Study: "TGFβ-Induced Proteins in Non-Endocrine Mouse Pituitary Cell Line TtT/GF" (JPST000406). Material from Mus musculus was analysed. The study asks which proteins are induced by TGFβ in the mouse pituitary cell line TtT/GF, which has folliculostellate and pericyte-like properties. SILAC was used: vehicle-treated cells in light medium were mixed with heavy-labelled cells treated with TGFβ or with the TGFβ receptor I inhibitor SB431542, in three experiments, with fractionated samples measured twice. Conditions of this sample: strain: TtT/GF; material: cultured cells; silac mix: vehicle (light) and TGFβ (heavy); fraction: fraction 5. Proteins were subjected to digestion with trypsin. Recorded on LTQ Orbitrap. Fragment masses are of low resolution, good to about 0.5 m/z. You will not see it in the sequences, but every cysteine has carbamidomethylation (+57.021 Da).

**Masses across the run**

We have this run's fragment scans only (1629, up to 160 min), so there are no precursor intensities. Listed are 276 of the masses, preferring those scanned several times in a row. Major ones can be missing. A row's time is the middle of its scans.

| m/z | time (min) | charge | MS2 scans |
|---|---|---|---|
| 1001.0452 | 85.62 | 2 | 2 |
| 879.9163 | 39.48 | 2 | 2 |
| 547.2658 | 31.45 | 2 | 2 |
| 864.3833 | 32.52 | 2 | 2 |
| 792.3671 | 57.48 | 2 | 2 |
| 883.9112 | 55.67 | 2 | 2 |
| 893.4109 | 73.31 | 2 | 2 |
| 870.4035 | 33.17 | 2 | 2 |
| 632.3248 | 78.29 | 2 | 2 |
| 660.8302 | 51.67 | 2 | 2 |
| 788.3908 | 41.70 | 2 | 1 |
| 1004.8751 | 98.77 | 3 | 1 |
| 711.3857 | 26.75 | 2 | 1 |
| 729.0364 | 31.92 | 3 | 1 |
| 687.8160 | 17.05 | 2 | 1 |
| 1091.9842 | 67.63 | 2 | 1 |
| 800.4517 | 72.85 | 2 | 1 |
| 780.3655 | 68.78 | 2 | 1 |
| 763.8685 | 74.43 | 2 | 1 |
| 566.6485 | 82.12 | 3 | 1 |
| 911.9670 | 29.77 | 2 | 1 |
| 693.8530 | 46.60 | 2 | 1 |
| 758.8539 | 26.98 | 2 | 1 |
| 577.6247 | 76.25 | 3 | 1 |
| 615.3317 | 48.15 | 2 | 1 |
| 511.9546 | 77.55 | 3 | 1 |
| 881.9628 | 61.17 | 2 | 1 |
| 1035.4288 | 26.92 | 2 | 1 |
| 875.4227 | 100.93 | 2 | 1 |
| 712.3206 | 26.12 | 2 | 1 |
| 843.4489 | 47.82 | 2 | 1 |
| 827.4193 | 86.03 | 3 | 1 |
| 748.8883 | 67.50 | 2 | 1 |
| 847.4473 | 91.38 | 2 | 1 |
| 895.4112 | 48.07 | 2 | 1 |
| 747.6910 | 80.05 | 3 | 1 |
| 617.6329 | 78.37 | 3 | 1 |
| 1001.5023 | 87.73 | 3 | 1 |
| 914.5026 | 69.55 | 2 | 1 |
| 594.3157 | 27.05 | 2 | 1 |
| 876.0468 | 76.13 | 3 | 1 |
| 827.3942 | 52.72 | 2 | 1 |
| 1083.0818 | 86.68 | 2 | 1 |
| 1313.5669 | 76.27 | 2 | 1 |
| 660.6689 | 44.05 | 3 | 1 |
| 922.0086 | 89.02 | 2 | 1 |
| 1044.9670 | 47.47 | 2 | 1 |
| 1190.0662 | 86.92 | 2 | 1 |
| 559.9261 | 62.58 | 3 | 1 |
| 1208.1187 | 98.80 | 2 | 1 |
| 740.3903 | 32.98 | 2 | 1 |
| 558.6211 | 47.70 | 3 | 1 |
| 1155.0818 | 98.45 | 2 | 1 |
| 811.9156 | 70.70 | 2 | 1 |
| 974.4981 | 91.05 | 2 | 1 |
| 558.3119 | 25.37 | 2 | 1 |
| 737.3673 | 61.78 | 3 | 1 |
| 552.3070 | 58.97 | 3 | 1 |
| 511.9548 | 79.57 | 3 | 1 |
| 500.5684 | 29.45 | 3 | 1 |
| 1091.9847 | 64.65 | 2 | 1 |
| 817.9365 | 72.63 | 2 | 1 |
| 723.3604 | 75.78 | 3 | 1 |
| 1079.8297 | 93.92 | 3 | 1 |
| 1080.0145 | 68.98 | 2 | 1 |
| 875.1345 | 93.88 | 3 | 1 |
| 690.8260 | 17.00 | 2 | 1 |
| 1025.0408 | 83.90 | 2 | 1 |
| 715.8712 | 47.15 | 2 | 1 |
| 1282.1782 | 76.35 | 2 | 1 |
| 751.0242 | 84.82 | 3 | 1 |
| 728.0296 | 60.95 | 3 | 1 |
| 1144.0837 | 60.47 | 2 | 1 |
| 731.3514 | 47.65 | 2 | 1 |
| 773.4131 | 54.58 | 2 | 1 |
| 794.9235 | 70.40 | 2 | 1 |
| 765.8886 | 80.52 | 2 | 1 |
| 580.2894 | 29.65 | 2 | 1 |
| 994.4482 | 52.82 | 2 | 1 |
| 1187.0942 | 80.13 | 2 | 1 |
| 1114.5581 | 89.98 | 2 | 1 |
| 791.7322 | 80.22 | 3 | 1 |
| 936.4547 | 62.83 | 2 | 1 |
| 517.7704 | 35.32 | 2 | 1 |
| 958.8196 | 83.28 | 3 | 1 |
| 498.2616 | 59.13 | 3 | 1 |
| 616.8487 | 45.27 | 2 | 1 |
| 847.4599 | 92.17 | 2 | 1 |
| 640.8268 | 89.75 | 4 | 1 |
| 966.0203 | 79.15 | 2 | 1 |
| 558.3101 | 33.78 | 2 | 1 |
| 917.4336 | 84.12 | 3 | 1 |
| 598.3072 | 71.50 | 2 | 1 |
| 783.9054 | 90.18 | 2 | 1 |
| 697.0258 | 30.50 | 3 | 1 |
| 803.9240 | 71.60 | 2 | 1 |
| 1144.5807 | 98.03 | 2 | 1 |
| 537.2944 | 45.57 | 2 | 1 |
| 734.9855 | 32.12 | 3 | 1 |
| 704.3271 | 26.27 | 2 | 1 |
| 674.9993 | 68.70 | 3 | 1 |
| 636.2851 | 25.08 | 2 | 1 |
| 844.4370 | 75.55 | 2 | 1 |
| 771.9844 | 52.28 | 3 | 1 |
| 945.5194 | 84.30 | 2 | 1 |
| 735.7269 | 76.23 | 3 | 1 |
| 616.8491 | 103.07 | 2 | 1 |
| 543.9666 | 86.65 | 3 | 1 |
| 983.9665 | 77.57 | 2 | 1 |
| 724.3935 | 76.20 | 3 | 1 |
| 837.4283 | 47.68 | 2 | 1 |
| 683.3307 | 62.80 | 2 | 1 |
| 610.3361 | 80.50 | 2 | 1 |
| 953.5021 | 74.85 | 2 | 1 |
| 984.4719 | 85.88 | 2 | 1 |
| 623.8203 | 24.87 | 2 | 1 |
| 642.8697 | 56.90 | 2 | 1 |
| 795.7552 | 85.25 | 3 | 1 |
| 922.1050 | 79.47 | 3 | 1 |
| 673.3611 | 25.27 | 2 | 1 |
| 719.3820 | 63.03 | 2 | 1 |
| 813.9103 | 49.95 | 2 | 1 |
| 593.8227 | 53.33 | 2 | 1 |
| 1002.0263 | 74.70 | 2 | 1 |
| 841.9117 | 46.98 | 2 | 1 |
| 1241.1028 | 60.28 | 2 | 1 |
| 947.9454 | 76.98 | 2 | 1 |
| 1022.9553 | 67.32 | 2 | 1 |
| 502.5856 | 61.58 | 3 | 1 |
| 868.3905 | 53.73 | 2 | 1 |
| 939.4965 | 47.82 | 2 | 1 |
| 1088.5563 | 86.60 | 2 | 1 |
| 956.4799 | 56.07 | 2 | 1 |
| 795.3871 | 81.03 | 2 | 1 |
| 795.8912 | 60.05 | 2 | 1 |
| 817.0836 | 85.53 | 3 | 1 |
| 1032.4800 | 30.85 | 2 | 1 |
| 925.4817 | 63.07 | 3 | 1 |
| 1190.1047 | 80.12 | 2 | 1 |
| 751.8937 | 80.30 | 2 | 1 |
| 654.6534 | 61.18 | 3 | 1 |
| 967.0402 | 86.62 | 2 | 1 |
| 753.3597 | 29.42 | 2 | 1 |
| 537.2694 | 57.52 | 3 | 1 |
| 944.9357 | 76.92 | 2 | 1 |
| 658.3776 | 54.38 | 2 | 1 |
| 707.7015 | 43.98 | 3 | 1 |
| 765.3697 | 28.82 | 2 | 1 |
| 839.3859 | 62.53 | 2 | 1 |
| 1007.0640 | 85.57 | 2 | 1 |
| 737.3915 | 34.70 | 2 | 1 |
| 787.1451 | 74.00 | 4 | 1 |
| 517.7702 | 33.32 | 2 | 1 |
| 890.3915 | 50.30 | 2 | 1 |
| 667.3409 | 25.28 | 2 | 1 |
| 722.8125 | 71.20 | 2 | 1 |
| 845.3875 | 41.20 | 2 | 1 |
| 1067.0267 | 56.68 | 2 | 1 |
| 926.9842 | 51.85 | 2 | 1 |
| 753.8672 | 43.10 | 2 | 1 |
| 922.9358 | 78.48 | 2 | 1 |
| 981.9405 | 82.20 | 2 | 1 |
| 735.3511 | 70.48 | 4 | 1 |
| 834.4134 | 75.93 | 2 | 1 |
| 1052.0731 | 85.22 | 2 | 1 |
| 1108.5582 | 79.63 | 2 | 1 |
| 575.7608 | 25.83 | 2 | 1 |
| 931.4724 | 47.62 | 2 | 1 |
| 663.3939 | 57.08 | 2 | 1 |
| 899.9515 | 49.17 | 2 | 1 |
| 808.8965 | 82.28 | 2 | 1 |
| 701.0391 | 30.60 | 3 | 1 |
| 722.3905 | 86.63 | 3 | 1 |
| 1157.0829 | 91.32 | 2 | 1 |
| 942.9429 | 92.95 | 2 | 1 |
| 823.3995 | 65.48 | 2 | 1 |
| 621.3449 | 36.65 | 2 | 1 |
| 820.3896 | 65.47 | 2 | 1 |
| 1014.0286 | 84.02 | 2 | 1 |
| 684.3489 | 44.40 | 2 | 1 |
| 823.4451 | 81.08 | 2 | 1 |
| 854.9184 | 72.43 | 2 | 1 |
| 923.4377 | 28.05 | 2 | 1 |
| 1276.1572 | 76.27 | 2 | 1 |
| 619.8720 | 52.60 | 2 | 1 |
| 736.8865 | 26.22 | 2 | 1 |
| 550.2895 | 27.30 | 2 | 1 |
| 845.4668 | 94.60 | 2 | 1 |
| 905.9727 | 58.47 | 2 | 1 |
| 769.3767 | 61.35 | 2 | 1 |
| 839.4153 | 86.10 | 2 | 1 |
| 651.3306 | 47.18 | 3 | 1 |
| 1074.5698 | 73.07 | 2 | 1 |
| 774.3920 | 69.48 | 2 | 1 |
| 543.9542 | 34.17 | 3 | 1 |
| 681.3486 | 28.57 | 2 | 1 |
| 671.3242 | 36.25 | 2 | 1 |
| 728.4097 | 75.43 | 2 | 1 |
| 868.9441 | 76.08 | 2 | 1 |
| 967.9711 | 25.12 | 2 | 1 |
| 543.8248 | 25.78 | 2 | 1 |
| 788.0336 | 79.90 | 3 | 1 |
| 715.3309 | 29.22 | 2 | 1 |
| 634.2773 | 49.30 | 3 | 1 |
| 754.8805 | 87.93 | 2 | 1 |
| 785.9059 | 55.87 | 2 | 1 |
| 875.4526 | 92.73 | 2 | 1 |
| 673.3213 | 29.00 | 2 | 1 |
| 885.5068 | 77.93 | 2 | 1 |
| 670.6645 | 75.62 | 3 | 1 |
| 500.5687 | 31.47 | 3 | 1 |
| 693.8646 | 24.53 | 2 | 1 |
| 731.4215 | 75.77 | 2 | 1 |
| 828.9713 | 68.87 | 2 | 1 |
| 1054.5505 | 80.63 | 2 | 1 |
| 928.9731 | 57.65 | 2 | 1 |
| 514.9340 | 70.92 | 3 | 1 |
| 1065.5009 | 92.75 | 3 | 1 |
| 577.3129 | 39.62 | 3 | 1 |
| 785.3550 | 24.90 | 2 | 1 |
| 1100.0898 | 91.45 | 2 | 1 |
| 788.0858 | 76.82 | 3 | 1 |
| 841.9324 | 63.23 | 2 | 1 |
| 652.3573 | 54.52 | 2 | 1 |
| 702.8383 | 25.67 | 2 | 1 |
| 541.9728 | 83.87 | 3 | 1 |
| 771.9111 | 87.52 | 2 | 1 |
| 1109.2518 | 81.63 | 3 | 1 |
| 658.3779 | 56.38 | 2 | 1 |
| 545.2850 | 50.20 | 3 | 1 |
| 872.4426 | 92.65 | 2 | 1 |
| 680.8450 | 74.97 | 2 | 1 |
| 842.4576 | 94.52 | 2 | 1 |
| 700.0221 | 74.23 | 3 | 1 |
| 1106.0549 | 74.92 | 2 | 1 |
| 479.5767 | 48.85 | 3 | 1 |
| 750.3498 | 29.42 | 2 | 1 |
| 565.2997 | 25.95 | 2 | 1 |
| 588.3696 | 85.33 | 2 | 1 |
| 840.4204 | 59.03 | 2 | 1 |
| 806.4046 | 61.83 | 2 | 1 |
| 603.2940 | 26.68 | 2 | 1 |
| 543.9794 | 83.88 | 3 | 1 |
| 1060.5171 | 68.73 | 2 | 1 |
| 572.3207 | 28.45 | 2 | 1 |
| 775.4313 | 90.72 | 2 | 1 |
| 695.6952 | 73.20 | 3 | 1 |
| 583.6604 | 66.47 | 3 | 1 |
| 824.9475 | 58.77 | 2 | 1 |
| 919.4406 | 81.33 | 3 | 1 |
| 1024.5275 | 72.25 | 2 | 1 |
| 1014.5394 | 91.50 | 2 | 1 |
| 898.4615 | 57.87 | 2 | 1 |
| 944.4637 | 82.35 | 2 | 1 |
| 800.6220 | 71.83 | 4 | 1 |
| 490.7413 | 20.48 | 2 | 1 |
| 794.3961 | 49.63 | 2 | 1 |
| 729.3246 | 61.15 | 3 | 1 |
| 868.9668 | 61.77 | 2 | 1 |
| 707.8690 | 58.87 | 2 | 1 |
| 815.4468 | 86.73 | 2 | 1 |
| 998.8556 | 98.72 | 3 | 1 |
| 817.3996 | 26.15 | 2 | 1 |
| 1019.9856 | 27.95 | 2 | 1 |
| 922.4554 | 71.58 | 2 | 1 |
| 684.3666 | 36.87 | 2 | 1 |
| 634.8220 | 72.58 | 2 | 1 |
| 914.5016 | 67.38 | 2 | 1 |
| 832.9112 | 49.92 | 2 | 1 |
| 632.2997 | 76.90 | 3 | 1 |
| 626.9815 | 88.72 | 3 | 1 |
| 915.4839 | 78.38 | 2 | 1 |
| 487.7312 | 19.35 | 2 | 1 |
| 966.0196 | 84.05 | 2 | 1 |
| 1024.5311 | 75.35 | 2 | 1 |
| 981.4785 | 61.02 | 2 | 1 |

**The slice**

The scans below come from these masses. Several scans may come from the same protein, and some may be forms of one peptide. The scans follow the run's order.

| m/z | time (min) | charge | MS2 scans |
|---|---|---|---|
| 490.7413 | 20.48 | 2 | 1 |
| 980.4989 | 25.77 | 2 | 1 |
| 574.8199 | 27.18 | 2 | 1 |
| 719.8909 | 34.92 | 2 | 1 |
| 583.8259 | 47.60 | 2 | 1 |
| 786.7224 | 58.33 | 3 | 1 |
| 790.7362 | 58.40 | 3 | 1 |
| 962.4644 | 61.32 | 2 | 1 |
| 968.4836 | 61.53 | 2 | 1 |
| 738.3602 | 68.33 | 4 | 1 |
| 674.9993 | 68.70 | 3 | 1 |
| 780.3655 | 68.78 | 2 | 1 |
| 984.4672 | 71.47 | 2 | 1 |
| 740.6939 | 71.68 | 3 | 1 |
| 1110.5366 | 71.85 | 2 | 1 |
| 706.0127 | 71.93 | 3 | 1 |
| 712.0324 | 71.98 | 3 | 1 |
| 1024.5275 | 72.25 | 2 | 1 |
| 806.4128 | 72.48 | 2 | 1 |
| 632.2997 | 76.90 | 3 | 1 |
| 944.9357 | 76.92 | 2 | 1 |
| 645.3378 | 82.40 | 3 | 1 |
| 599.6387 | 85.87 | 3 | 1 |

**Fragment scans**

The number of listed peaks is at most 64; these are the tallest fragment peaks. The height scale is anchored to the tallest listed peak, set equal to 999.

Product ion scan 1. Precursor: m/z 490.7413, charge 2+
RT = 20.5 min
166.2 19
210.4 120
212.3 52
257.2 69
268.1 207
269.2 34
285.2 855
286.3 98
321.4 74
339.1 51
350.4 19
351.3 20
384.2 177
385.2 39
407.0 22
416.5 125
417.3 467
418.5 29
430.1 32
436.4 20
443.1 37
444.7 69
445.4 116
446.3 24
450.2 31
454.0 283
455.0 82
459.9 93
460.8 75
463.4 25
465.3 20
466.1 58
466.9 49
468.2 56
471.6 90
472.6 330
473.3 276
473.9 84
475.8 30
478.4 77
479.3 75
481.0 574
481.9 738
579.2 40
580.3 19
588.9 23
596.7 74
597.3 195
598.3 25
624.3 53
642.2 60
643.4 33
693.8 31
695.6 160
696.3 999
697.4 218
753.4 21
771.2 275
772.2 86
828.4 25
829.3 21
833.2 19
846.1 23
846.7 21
Peak labels: y3 339.1, y4 468.2, y5 597.3, y6 696.3, y7^2 417.3, b2 285.2, b3 384.2, b5 642.2, b6 771.2, b7 828.4, y4-H2O 450.2, y5-H2O 579.2, b2-NH3 268.1, b5-H2O 624.3, precursor-H2O^2 481.9, b3+i 385.2, y5+i 598.3, y6+i 697.4, b6+i 772.2
Leading candidate: FHVEEEGK[Label:13C(6)]
Match probability: 99%

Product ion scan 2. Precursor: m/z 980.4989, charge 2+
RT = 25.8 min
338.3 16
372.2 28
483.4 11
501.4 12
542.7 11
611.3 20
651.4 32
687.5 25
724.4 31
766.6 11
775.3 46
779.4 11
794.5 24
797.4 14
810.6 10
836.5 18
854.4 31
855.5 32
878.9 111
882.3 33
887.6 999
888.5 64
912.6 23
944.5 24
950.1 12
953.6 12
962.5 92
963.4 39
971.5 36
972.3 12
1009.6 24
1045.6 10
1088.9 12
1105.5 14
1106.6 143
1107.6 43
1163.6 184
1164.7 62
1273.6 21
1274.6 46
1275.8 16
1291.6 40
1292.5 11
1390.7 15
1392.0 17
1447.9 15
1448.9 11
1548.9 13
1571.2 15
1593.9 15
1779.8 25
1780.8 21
Peak labels: y3 372.2, y6 687.5, y8 855.5, y9 912.6, y10 1009.6, y11 1106.6, y12 1163.6, y13 1291.6, y15^2 724.4, y19^2 887.6, b9 797.4, b10 854.4, b15 1273.6, b20 1779.8, y13-NH3 1274.6, b8-H2O 651.4, b9-H2O 779.4, y19-H2O^2 or y19-NH3^2 878.9, precursor-H2O^2 971.5, y11+i 1107.6, y12+i 1164.7, y13-NH3+i 1275.8, y13+i 1292.5, b20+i 1780.8
Leading candidate: GEPGATGVQGPPGPAGEEGK[Label:13C(6)]R[Label:13C(6)]
Match probability: 99%

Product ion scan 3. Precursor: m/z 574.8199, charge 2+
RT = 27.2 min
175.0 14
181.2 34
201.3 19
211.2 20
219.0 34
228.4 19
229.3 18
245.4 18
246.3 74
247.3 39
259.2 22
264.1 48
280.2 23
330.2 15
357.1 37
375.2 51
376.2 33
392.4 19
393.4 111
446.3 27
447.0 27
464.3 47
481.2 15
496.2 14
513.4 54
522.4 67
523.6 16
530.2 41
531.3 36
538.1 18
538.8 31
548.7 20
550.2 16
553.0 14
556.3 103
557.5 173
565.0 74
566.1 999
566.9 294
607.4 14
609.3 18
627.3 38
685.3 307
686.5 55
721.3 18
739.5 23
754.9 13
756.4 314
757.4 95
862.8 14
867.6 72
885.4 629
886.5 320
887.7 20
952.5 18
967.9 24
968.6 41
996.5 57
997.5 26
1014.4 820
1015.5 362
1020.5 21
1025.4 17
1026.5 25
Peak labels: y1 181.2, y2 280.2, y4 522.4, y5 685.3, y7 885.4, y8 1014.4, b2 264.1, b4 464.3, b5 627.3, b8 968.6, y7-H2O 867.6, y8-H2O 996.5, b2-H2O 246.3, b3-H2O 375.2, b4-H2O 446.3, y3 or b3 393.4, y6 or b6 756.4, precursor-H2O^2 566.1, y5+i 686.5, y7+i 886.5, y8+i 1015.5
Leading candidate: K[Label:13C(6)]EEAYELVR[Label:13C(6)]
Match probability: 99%

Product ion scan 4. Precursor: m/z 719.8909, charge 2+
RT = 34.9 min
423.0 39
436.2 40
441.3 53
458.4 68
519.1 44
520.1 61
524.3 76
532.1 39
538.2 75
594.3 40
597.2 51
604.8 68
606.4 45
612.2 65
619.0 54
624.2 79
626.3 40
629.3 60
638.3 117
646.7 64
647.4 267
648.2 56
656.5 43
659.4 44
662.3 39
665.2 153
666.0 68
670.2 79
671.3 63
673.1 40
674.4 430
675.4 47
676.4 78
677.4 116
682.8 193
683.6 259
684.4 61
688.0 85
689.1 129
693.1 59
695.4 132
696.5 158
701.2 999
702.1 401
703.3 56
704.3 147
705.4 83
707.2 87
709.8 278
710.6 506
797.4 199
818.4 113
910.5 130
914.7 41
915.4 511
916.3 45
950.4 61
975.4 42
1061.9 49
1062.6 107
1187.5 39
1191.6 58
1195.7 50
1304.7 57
Peak labels: y5 624.2, y7 818.4, y8 915.4, y8^2 458.4, y9 1062.6, y10 1191.6, y11 1304.7, b4 524.3, b10 1187.5, y5-H2O 606.4, y6-NH3 704.3, b7-H2O 797.4, precursor-H2O^2 710.6, y6-NH3+i 705.4, y8+i 916.3
Leading candidate: K[Label:13C(6)]IEFPPPNEEAR[Label:13C(6)]
Match probability: 99%

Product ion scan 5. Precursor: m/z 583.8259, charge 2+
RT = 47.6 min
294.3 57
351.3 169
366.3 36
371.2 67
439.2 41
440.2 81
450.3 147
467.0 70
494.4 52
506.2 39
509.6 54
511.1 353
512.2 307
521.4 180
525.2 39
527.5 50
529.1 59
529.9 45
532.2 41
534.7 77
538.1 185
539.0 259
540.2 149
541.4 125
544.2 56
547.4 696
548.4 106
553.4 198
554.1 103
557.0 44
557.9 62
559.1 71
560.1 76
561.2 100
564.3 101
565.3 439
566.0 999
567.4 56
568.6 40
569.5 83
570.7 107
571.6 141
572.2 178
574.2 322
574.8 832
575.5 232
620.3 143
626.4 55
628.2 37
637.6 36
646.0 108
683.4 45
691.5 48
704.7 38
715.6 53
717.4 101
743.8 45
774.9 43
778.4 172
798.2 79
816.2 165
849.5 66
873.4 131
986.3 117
Peak labels: y2 294.3, y3 351.3, y4 450.3, y5 521.4, y6 620.3, y7 691.5, y8 778.4, y9 849.5, b6 547.4, b8 717.4, b9 816.2, b10 873.4, b4-H2O 371.2, b6-H2O 529.1, b7-H2O 628.2, precursor-H2O^2 574.8, b6+i 548.4
Leading candidate: DTTASAVAVGLR[Label:13C(6)]
Match probability: 99%

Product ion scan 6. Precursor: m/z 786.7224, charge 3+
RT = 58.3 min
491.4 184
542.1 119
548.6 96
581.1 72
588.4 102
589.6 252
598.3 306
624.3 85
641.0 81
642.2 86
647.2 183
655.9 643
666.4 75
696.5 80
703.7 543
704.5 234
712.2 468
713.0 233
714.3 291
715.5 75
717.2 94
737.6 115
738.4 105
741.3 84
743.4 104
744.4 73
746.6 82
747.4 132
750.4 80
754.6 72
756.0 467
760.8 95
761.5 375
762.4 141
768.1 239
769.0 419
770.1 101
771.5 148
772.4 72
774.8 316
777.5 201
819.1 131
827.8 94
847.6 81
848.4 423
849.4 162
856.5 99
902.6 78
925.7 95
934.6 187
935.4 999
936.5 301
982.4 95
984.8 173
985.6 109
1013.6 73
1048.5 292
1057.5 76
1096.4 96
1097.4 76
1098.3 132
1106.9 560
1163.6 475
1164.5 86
Peak labels: y4 491.4, y8 761.5, y9 848.4, y10 935.4, y11 1048.5, y12 1163.6, y18^2 902.6, b9 982.4, b10 1096.4, b11^2 598.3, b12^2 655.9, b13^2 712.2, b14^2 756.0, b16^2 827.8, b17^2 856.5, b19^2 934.6, b21^2 1013.6, b22^2 1106.9, y8-H2O 743.4, b16-H2O^2 819.1, y8+i 762.4, y9+i 849.4, y10+i 936.5, b10+i 1097.4, y12+i 1164.5
Leading candidate: TPVKEPNSENVDISSGGGVTGWK
Match probability: 99%

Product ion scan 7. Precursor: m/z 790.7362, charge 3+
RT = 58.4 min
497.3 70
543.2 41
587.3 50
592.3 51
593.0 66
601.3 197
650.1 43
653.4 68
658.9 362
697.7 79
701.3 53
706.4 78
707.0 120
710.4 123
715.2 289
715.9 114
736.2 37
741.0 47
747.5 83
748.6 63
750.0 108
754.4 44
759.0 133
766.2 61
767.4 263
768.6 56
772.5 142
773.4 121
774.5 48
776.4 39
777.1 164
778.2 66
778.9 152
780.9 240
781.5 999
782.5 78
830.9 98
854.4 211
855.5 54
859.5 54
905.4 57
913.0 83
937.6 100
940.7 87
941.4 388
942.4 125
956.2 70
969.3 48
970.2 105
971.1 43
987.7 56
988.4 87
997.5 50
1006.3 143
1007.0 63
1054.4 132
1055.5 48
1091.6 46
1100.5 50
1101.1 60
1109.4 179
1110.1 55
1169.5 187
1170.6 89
Peak labels: y4 497.3, y6 653.4, y7 710.4, y8 767.4, y9 854.4, y10 941.4, y11 1054.4, y12 1169.5, y18^2 905.4, y19^2 970.2, b7 772.5, b9 988.4, b11^2 601.3, b12^2 658.9, b14^2 759.0, b16^2 830.9, b19^2 937.6, b22^2 1109.4, y15-H2O^2 747.5, b7-H2O 754.4, b14-H2O^2 750.0, y9+i 855.5, y10+i 942.4, y11+i 1055.5, y12+i 1170.6
Leading candidate: TPVK[Label:13C(6)]EPNSENVDISSGGGVTGWK[Label:13C(6)]
Match probability: 99%

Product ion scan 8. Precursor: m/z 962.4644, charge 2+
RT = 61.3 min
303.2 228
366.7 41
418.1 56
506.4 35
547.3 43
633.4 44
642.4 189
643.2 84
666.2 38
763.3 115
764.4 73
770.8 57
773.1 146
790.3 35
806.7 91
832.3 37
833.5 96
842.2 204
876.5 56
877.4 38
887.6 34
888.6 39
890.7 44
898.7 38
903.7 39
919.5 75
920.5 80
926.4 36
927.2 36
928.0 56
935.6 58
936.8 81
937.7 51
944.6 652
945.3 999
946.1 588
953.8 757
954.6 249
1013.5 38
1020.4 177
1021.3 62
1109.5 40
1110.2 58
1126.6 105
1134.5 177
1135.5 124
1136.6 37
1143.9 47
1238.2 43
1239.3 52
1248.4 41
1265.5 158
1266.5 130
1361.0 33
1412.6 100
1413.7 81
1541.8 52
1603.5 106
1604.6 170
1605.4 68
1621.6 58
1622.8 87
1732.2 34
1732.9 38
Peak labels: y2 303.2, y3 418.1, y4 547.3, y6 763.3, y7 876.5, y9 1020.4, y10 1134.5, y11 1265.5, y11^2 633.4, y12 1412.6, y13^2 770.8, y14^2 806.7, y15^2 842.2, b7 790.3, b15 1621.6, b6-NH3 642.4, b15-H2O 1603.5, b15-NH3 1604.6, precursor-H2O^2 953.8, b6-NH3+i 643.2, y6+i 764.4, y7+i 877.4, y9+i 1021.3, y10+i 1135.5, y11+i 1266.5, y12+i 1413.7, b15-NH3+i 1605.4
Leading candidate: QLAAQFMNGSLSEEDKR
Match probability: 99%

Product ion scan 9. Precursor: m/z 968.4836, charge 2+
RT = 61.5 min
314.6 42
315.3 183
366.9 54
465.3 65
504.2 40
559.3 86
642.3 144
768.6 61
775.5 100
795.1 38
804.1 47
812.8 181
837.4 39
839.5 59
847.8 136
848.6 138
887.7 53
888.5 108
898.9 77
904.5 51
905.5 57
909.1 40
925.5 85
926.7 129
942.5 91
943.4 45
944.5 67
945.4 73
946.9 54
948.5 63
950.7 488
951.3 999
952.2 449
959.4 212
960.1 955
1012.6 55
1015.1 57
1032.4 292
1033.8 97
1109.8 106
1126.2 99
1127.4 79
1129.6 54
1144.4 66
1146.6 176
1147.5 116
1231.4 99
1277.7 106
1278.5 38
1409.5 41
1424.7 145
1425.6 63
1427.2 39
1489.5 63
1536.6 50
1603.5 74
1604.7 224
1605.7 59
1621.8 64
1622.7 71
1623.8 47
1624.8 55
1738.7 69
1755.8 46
Compared with scan 8, the neutral mass is about 12.04 Da heavier. The peaks in common include scan 8's b15. Shifted by that mass: that scan's y2 to 315.3, y4 to 559.3, y6 to 775.5, y7 to 888.5, y9 to 1032.4.
Peak labels: y2 315.3, y4 559.3, y6 775.5, y7 888.5, y9 1032.4, y10 1146.6, y11 1277.7, y12 1424.7, y14^2 812.8, y15^2 847.8, b15 1621.8, b16 1755.8, y10-NH3 1129.6, b6-NH3 642.3, b9-NH3 944.5, b15-NH3 1604.7, precursor-H2O^2 959.4, y10+i 1147.5, y12+i 1425.6, b15-NH3+i 1605.7, b15+i 1622.7
Leading candidate: QLAAQFMNGSLSEEDK[Label:13C(6)]R[Label:13C(6)]
Match probability: 99%

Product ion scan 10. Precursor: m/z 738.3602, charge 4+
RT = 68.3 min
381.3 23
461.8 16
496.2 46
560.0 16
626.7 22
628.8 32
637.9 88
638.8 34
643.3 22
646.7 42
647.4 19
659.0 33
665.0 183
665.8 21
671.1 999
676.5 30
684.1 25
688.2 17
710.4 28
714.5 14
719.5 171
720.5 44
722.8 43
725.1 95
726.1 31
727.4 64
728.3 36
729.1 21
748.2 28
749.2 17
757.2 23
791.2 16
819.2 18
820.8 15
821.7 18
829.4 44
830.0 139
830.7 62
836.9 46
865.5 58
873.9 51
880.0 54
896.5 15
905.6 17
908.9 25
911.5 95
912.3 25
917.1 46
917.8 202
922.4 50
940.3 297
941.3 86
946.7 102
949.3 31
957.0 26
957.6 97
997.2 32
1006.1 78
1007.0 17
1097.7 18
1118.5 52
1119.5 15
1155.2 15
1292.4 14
Peak labels: y3 381.3, y4 496.2, y5 643.3, y6 757.2, y9 1118.5, y14^2 830.0, y15^2 865.5, y16^2 908.9, y17^2 957.6, y18^2 1006.1, y18^3 671.1, y25^3 917.8, y26^3 946.7, b9 940.3, b13^2 646.7, b18^2 917.1, y18-H2O^3 665.0, y25-H2O^3 911.5, b9-H2O 922.4, b13-H2O^2 637.9, b14-H2O^2 719.5, b9+i 941.3, y9+i 1119.5
Leading candidate: LSLEGDHSTPPSAYGSVK[Label:13C(6)]PYTNFDAER[Label:13C(6)]
Match probability: 99%

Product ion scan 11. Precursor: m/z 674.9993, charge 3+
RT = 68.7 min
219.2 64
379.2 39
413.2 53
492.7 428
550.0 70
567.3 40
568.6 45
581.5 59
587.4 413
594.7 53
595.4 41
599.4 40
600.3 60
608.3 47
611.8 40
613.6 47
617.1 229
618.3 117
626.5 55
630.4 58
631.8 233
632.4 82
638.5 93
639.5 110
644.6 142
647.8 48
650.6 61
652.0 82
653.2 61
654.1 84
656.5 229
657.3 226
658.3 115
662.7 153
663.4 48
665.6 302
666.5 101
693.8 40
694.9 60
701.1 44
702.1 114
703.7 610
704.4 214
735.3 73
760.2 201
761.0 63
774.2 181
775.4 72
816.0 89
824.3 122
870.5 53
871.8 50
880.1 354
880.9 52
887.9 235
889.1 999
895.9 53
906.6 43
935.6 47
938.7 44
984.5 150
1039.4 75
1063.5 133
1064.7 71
Peak labels: y7 774.2, y9 984.5, y9^2 492.7, y11^2 631.8, y13^2 703.7, y14^2 760.2, y15^2 824.3, y16^2 889.1, y17^2 938.7, b5 617.1, b9 1039.4, y16-H2O^2 880.1, b5-NH3 600.3, a2 219.2, b5+i 618.3, y7+i 775.4
Leading candidate: FVEQLGSYDPLPNSHGEK[Label:13C(6)]
Match probability: 99%

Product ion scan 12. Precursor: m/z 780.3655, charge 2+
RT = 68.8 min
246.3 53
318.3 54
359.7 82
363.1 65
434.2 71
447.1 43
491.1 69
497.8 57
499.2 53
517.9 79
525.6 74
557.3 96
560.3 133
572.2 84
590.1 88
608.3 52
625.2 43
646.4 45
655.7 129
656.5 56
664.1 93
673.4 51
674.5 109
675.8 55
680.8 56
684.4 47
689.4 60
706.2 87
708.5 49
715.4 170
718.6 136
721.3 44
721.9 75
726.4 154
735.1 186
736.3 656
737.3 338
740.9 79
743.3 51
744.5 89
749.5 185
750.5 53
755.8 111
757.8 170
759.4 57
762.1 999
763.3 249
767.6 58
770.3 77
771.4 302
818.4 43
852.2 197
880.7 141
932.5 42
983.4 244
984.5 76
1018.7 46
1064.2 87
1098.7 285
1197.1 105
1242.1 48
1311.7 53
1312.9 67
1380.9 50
Peak labels: y2 318.3, y4 560.3, y5 689.4, y6 852.2, y7 983.4, y10 1311.7, b3 363.1, a4 434.2, precursor-H2O^2 771.4, y7+i 984.5
Leading candidate: TFNVDMYEEIHR[Label:13C(6)]
Match probability: 99%

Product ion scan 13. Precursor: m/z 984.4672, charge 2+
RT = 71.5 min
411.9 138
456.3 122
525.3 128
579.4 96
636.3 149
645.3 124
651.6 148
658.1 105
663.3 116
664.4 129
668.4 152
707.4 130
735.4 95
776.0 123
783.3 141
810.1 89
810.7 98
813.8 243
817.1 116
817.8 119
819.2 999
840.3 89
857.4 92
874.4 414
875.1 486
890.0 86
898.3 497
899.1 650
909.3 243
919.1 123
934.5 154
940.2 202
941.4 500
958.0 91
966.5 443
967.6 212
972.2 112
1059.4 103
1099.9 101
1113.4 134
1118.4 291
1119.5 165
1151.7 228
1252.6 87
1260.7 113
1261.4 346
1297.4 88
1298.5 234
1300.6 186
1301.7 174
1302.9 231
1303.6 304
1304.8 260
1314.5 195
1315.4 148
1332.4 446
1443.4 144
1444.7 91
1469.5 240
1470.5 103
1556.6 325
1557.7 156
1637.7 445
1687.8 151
Peak labels: y4 525.3, y8 1059.4, y10 1261.4, y11 1332.4, y12 1469.5, y12^2 735.4, y14 1637.7, y14^2 819.2, y16^2 919.1, b9 909.3, b12 1314.5, b13 1443.4, b14 1556.6, b15 1687.8, y15-H2O^2 874.4, b12-NH3 1297.4, b6 or y5-H2O 636.3, b12+i 1315.4, y12+i 1470.5, b14+i 1557.7
Leading candidate: MAQPAHASDEIYEIMQK[Label:13C(6)]
Match probability: 99%

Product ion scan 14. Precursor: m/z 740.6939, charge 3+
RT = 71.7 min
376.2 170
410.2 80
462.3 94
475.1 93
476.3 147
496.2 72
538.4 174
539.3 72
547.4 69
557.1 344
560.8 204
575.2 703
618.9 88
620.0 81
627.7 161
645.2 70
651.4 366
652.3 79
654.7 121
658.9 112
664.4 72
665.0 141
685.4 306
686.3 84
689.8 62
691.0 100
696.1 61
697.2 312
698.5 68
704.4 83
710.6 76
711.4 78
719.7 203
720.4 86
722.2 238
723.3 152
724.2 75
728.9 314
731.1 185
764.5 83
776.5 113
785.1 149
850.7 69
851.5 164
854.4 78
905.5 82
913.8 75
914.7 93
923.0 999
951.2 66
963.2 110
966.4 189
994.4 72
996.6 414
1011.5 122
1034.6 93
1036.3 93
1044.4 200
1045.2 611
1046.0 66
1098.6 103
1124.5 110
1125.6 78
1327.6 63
Peak labels: y4 410.2, y5 538.4, y6 651.4, y7 764.5, y8 851.5, y9 966.4, y18^2 923.0, y19^2 996.6, y19^3 665.0, y20^2 1045.2, y20^3 697.2, b3 376.2, b9 951.2, b9^2 476.3, b12^2 627.7, b13^2 685.4, b14^2 728.9, b20^2 1034.6, b12-H2O^2 618.9, b15-H2O^2 776.5, y5+i 539.3, y6+i 652.3
Leading candidate: MPFPVNHGASSEDSLLQDAAK[Label:13C(6)]
Match probability: 99%

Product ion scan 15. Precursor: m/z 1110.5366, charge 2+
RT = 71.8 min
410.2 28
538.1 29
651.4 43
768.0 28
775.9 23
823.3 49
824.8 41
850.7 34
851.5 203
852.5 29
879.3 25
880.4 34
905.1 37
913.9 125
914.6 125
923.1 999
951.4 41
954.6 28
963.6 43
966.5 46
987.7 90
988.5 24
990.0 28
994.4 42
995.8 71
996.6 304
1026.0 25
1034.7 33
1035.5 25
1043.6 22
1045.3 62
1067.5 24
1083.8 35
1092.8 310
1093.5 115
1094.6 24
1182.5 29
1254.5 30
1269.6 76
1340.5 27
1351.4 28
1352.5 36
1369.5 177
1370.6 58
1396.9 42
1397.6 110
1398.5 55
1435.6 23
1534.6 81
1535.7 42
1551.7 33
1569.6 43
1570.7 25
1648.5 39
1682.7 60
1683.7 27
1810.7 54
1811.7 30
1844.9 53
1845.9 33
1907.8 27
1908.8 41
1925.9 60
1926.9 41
Same neutral mass as scan 14, in a different charge state and at about the same time. The peaks in common include that scan's b9, y4, y5, y6, y8, y9, y18^2 and y19^2.
Peak labels: y4 410.2, y5 538.1, y6 651.4, y8 851.5, y9 966.5, y11 1182.5, y12 1269.6, y13 1340.5, y14 1397.6, y15 1534.6, y15^2 768.0, y16^2 824.8, y18 1844.9, y18^2 923.1, y19^2 996.6, b7 823.3, b8 880.4, b9 951.4, b12 1254.5, b13 1369.5, b15 1569.6, b16 1682.7, b17 1810.7, b18 1925.9, y18-H2O^2 913.9, y19-H2O^2 987.7, b13-H2O 1351.4, b13-NH3 1352.5, b15-H2O 1551.7, b18-H2O 1907.8, b18-NH3 1908.8, b13+i 1370.6, y14+i 1398.5, y15+i 1535.7, b15+i 1570.7, b16+i 1683.7, b17+i 1811.7, y18+i 1845.9, b18+i 1926.9
Leading candidate: MPFPVNHGASSEDSLLQDAAK[Label:13C(6)]
Match probability: 99%

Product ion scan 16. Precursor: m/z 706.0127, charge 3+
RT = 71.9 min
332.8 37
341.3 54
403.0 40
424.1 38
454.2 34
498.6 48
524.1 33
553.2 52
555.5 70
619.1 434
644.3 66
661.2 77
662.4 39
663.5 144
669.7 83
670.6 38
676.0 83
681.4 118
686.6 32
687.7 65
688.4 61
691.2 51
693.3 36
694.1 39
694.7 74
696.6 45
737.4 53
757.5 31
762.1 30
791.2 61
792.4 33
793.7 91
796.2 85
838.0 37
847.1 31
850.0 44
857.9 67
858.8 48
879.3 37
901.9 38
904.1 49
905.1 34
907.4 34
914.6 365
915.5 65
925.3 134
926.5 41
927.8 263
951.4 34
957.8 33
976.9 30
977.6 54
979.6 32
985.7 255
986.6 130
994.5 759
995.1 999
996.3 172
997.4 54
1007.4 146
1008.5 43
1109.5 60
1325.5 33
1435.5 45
Peak labels: y3 424.1, y4 553.2, y5 681.4, y6 796.2, y7 925.3, y8 996.3, y8^2 498.6, y9 1109.5, y11 1325.5, y13^2 793.7, y14^2 857.9, y15^2 914.6, y16^2 994.5, b5 644.3, b6 791.2, b8 1007.4, b12 1435.5, y7-H2O 907.4, y11^2 or y16^3 663.5, b16^2 or y16-H2O^2 985.7, b6+i 792.4, y7+i 926.5, y8+i 997.4, b8+i 1008.5
Leading candidate: KCLELFSELAEDKENYK
Match probability: 99%

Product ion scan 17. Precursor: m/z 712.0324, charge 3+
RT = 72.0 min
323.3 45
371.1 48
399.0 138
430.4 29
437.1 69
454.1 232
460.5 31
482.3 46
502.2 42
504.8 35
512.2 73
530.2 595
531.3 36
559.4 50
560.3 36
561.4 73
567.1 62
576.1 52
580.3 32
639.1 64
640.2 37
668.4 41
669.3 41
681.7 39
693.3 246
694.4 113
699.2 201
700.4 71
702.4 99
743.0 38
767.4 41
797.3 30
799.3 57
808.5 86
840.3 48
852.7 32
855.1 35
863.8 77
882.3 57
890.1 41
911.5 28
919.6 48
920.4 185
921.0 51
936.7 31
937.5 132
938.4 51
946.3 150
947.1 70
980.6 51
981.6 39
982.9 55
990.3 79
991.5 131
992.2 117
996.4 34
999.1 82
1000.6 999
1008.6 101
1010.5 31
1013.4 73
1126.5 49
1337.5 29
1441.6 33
Peak labels: y3 430.4, y4 559.4, y5 693.3, y6 808.5, y7 937.5, y8 1008.6, y8^2 504.8, y9^2 561.4, y12^2 743.0, y16^2 1000.6, b6^2 399.0, y7-H2O 919.6, y15^2 or y7-NH3 920.4, y5+i 694.4, y7+i 938.4
Leading candidate: K[Label:13C(6)]CLELFSELAEDK[Label:13C(6)]ENYK[Label:13C(6)]
Match probability: 99%

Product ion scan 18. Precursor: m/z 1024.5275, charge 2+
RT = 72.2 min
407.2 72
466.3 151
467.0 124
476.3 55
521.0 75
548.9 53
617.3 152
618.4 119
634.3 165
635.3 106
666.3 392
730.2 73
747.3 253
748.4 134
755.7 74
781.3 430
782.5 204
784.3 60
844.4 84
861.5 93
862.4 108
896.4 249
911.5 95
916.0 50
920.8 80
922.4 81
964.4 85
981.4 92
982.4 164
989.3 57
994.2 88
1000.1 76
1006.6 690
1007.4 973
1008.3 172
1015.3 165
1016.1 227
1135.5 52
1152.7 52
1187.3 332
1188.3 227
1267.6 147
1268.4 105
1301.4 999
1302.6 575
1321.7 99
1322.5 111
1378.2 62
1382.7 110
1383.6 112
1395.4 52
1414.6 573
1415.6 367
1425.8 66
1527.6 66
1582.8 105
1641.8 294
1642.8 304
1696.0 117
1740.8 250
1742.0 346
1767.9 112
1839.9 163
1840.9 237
Peak labels: y4 466.3, y6 666.3, y7 781.3, y8 896.4, y10 1187.3, y11 1301.4, y12 1414.6, y13 1527.6, y14 1641.8, y15 1740.8, y16 1839.9, b4 407.2, b5 521.0, b6 634.3, b7 747.3, b8 861.5, b10 1152.7, b11 1267.6, b12 1382.7, b14 1582.8, y16-H2O^2 911.5, b6-NH3 617.3, b8-NH3 844.4, b9-H2O 1006.6, b10-NH3 1135.5, b9-NH3 or y9-NH3 1007.4, precursor-H2O^2 1015.3, b7+i 748.4, y7+i 782.5, y10+i 1188.3, b11+i 1268.4, y11+i 1302.6, b12+i 1383.6, y12+i 1415.6, y14+i 1642.8
Leading candidate: HAVVNLINYQDDAELATR[Label:13C(6)]
Match probability: 99%

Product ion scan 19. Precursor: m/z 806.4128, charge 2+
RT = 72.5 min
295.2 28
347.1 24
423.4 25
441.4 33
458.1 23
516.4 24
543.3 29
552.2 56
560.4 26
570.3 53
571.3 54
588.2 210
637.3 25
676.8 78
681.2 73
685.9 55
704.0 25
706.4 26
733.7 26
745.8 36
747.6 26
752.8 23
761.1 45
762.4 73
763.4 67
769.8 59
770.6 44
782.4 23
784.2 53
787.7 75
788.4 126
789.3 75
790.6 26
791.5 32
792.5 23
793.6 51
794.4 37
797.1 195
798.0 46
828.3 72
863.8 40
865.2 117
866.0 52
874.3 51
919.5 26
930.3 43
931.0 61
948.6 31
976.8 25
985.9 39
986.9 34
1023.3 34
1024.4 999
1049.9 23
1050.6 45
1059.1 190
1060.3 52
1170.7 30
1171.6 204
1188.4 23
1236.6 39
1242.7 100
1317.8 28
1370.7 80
Peak labels: y3 295.2, y6 552.2, y7 681.2, y8 828.3, y10 1024.4, y11 1171.6, y12 1242.7, y13 1370.7, b5 588.2, b7 784.2, b11 1188.4, b5-H2O 570.3, b5-NH3 571.3, a5 560.4, precursor-H2O^2 797.1
Leading candidate: IQQAFPVFEGAEGGR[Label:13C(6)]
Match probability: 99%

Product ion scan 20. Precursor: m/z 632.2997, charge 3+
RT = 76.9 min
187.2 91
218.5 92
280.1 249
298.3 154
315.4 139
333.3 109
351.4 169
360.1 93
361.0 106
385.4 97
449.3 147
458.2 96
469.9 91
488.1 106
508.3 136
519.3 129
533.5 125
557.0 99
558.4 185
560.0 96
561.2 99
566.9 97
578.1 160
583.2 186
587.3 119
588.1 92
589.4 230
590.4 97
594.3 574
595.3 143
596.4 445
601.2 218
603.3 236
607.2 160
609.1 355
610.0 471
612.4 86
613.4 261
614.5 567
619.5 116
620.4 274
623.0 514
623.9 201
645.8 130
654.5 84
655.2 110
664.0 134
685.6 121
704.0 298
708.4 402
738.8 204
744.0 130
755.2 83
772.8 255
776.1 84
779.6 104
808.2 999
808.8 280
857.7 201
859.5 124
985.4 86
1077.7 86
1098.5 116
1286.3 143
Peak labels: y2 280.1, y3 351.4, y5 609.1, y7 779.6, b10^2 594.3, b13^2 772.8, b14^2 808.2, y3-H2O 333.3, b8-H2O 985.4, y6 or b12^2 708.4
Leading candidate: HSMNPFCEIAVEEAVR[Label:13C(6)]
Match probability: 99%

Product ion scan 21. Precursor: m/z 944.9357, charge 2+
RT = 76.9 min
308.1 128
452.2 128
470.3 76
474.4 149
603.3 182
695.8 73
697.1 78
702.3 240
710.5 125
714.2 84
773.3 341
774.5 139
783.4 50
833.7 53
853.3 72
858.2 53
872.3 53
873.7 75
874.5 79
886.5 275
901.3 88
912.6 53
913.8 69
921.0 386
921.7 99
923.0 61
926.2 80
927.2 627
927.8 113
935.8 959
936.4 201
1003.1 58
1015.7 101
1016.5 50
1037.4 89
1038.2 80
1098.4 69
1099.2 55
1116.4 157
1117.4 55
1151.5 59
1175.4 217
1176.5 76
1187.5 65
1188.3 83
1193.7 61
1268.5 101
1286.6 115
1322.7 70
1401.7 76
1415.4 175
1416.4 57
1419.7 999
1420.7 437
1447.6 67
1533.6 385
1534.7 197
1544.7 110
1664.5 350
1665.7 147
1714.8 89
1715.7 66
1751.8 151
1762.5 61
Peak labels: y4 474.4, y5 603.3, y6 702.3, y7 773.3, y8 886.5, y9 1015.7, y10 1175.4, y11 1322.7, y12 1419.7, y12^2 710.5, y13 1533.6, y14 1664.5, y15 1751.8, b4 470.3, b6 714.2, b7 874.5, b8 1003.1, b9 1116.4, b10 1187.5, b11 1286.6, b12 1415.4, b13 1544.7, b15 1714.8, y12-H2O 1401.7, b4-H2O 452.2, b6-NH3 697.1, b9-H2O 1098.4, b11-H2O 1268.5, precursor-H2O^2 935.8, y7+i 774.5, y9+i 1016.5, b9+i 1117.4, y10+i 1176.5, b12+i 1416.4, y12+i 1420.7, y13+i 1534.7, y14+i 1665.7, b15+i 1715.7
Leading candidate: HSMNPFCEIAVEEAVR
Match probability: 99%

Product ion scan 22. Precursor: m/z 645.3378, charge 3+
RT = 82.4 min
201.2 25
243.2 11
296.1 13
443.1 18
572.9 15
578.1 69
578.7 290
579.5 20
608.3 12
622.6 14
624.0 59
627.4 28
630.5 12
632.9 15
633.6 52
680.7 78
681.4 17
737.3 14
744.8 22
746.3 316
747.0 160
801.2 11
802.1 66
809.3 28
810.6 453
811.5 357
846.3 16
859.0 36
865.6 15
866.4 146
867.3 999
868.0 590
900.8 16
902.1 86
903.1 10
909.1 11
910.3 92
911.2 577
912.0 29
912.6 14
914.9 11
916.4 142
Peak labels: y11^2 624.0, y12^2 680.7, y13^2 746.3, y14^2 810.6, y15^2 867.3, y15^3 578.7, y16^2 911.2, b2 201.2, y14-H2O^2 802.1, y16-H2O^2 902.1
Leading candidate: ISIEMNGTLEDQLSHLK[Label:13C(6)]
Match probability: 90%

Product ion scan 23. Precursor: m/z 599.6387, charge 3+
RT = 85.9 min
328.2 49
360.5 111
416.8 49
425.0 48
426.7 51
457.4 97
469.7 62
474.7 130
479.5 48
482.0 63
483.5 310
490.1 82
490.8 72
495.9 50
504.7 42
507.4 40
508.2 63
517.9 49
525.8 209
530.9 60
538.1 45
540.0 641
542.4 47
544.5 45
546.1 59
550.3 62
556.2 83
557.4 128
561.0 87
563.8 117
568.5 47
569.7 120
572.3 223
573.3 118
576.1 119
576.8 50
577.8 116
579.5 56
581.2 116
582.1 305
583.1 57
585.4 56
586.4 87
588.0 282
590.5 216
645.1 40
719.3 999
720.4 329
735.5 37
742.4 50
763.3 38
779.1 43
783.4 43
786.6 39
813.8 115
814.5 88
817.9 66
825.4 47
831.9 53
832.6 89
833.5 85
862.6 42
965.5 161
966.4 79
Peak labels: y2 328.2, y3 457.4, y4 572.3, y5 719.3, y6 832.6, y13^2 813.8, b5 508.2, b9 965.5, b9^2 483.5, b10^2 540.0, b13^2 735.5, y7^2 or b5-H2O 490.1, y5+i 720.4, b9+i 966.4
Leading candidate: VAEAHVPNFIFDEFR[Label:13C(6)]
Match probability: 99%

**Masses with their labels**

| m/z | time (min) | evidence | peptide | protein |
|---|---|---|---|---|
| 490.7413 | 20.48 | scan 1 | FHVEEEGK[Label:13C(6)] | Pgk1 (or a close relative) |
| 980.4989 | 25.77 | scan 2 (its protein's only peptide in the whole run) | GEPGATGVQGPPGPAGEEGK[Label:13C(6)]R[Label:13C(6)] | Col1a1 (rests on one peptide) |
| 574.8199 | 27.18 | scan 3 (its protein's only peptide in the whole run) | K[Label:13C(6)]EEAYELVR[Label:13C(6)] | Naa15 (rests on one peptide) |
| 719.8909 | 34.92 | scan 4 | K[Label:13C(6)]IEFPPPNEEAR[Label:13C(6)] | Psmc5 |
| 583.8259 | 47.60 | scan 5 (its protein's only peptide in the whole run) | DTTASAVAVGLR[Label:13C(6)] | Hadha (rests on one peptide) |
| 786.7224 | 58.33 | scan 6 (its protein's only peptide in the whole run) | TPVKEPNSENVDISSGGGVTGWK | Rab10 (rests on one peptide) |
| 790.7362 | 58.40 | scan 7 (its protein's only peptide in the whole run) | TPVK[Label:13C(6)]EPNSENVDISSGGGVTGWK[Label:13C(6)] | Rab10 (rests on one peptide) |
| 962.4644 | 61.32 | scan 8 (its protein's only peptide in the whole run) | QLAAQFMNGSLSEEDKR | Bid (rests on one peptide) |
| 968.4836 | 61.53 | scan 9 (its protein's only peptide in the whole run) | QLAAQFMNGSLSEEDK[Label:13C(6)]R[Label:13C(6)] | Bid (rests on one peptide) |
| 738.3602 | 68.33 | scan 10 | LSLEGDHSTPPSAYGSVK[Label:13C(6)]PYTNFDAER[Label:13C(6)] | Anxa2 |
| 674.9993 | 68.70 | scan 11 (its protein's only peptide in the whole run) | FVEQLGSYDPLPNSHGEK[Label:13C(6)] | Mrps16 (rests on one peptide) |
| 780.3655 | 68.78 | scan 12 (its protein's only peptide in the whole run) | TFNVDMYEEIHR[Label:13C(6)] | Gps1 (rests on one peptide) |
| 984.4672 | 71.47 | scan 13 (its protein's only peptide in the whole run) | MAQPAHASDEIYEIMQK[Label:13C(6)] | Pdgfrb (rests on one peptide) |
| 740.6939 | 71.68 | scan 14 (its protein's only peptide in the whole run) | MPFPVNHGASSEDSLLQDAAK[Label:13C(6)] | Uchl1 (rests on one peptide) |
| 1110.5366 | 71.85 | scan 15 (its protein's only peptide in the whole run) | MPFPVNHGASSEDSLLQDAAK[Label:13C(6)] | Uchl1 (rests on one peptide) |
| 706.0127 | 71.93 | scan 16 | KCLELFSELAEDKENYK | Hsp90ab1 |
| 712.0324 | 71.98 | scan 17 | K[Label:13C(6)]CLELFSELAEDK[Label:13C(6)]ENYK[Label:13C(6)] | Hsp90ab1 |
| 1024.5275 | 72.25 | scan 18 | HAVVNLINYQDDAELATR[Label:13C(6)] | Ctnnb1 |
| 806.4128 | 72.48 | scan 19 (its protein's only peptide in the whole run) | IQQAFPVFEGAEGGR[Label:13C(6)] | Iap (rests on one peptide) |
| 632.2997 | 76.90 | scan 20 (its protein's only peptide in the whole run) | HSMNPFCEIAVEEAVR[Label:13C(6)] | Etfb (rests on one peptide) |
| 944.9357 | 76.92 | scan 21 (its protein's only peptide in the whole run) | HSMNPFCEIAVEEAVR | Etfb (rests on one peptide) |
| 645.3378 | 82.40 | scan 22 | ISIEMNGTLEDQLSHLK[Label:13C(6)] | Actn4 |
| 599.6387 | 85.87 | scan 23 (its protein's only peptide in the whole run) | VAEAHVPNFIFDEFR[Label:13C(6)] | Washc5 (rests on one peptide) |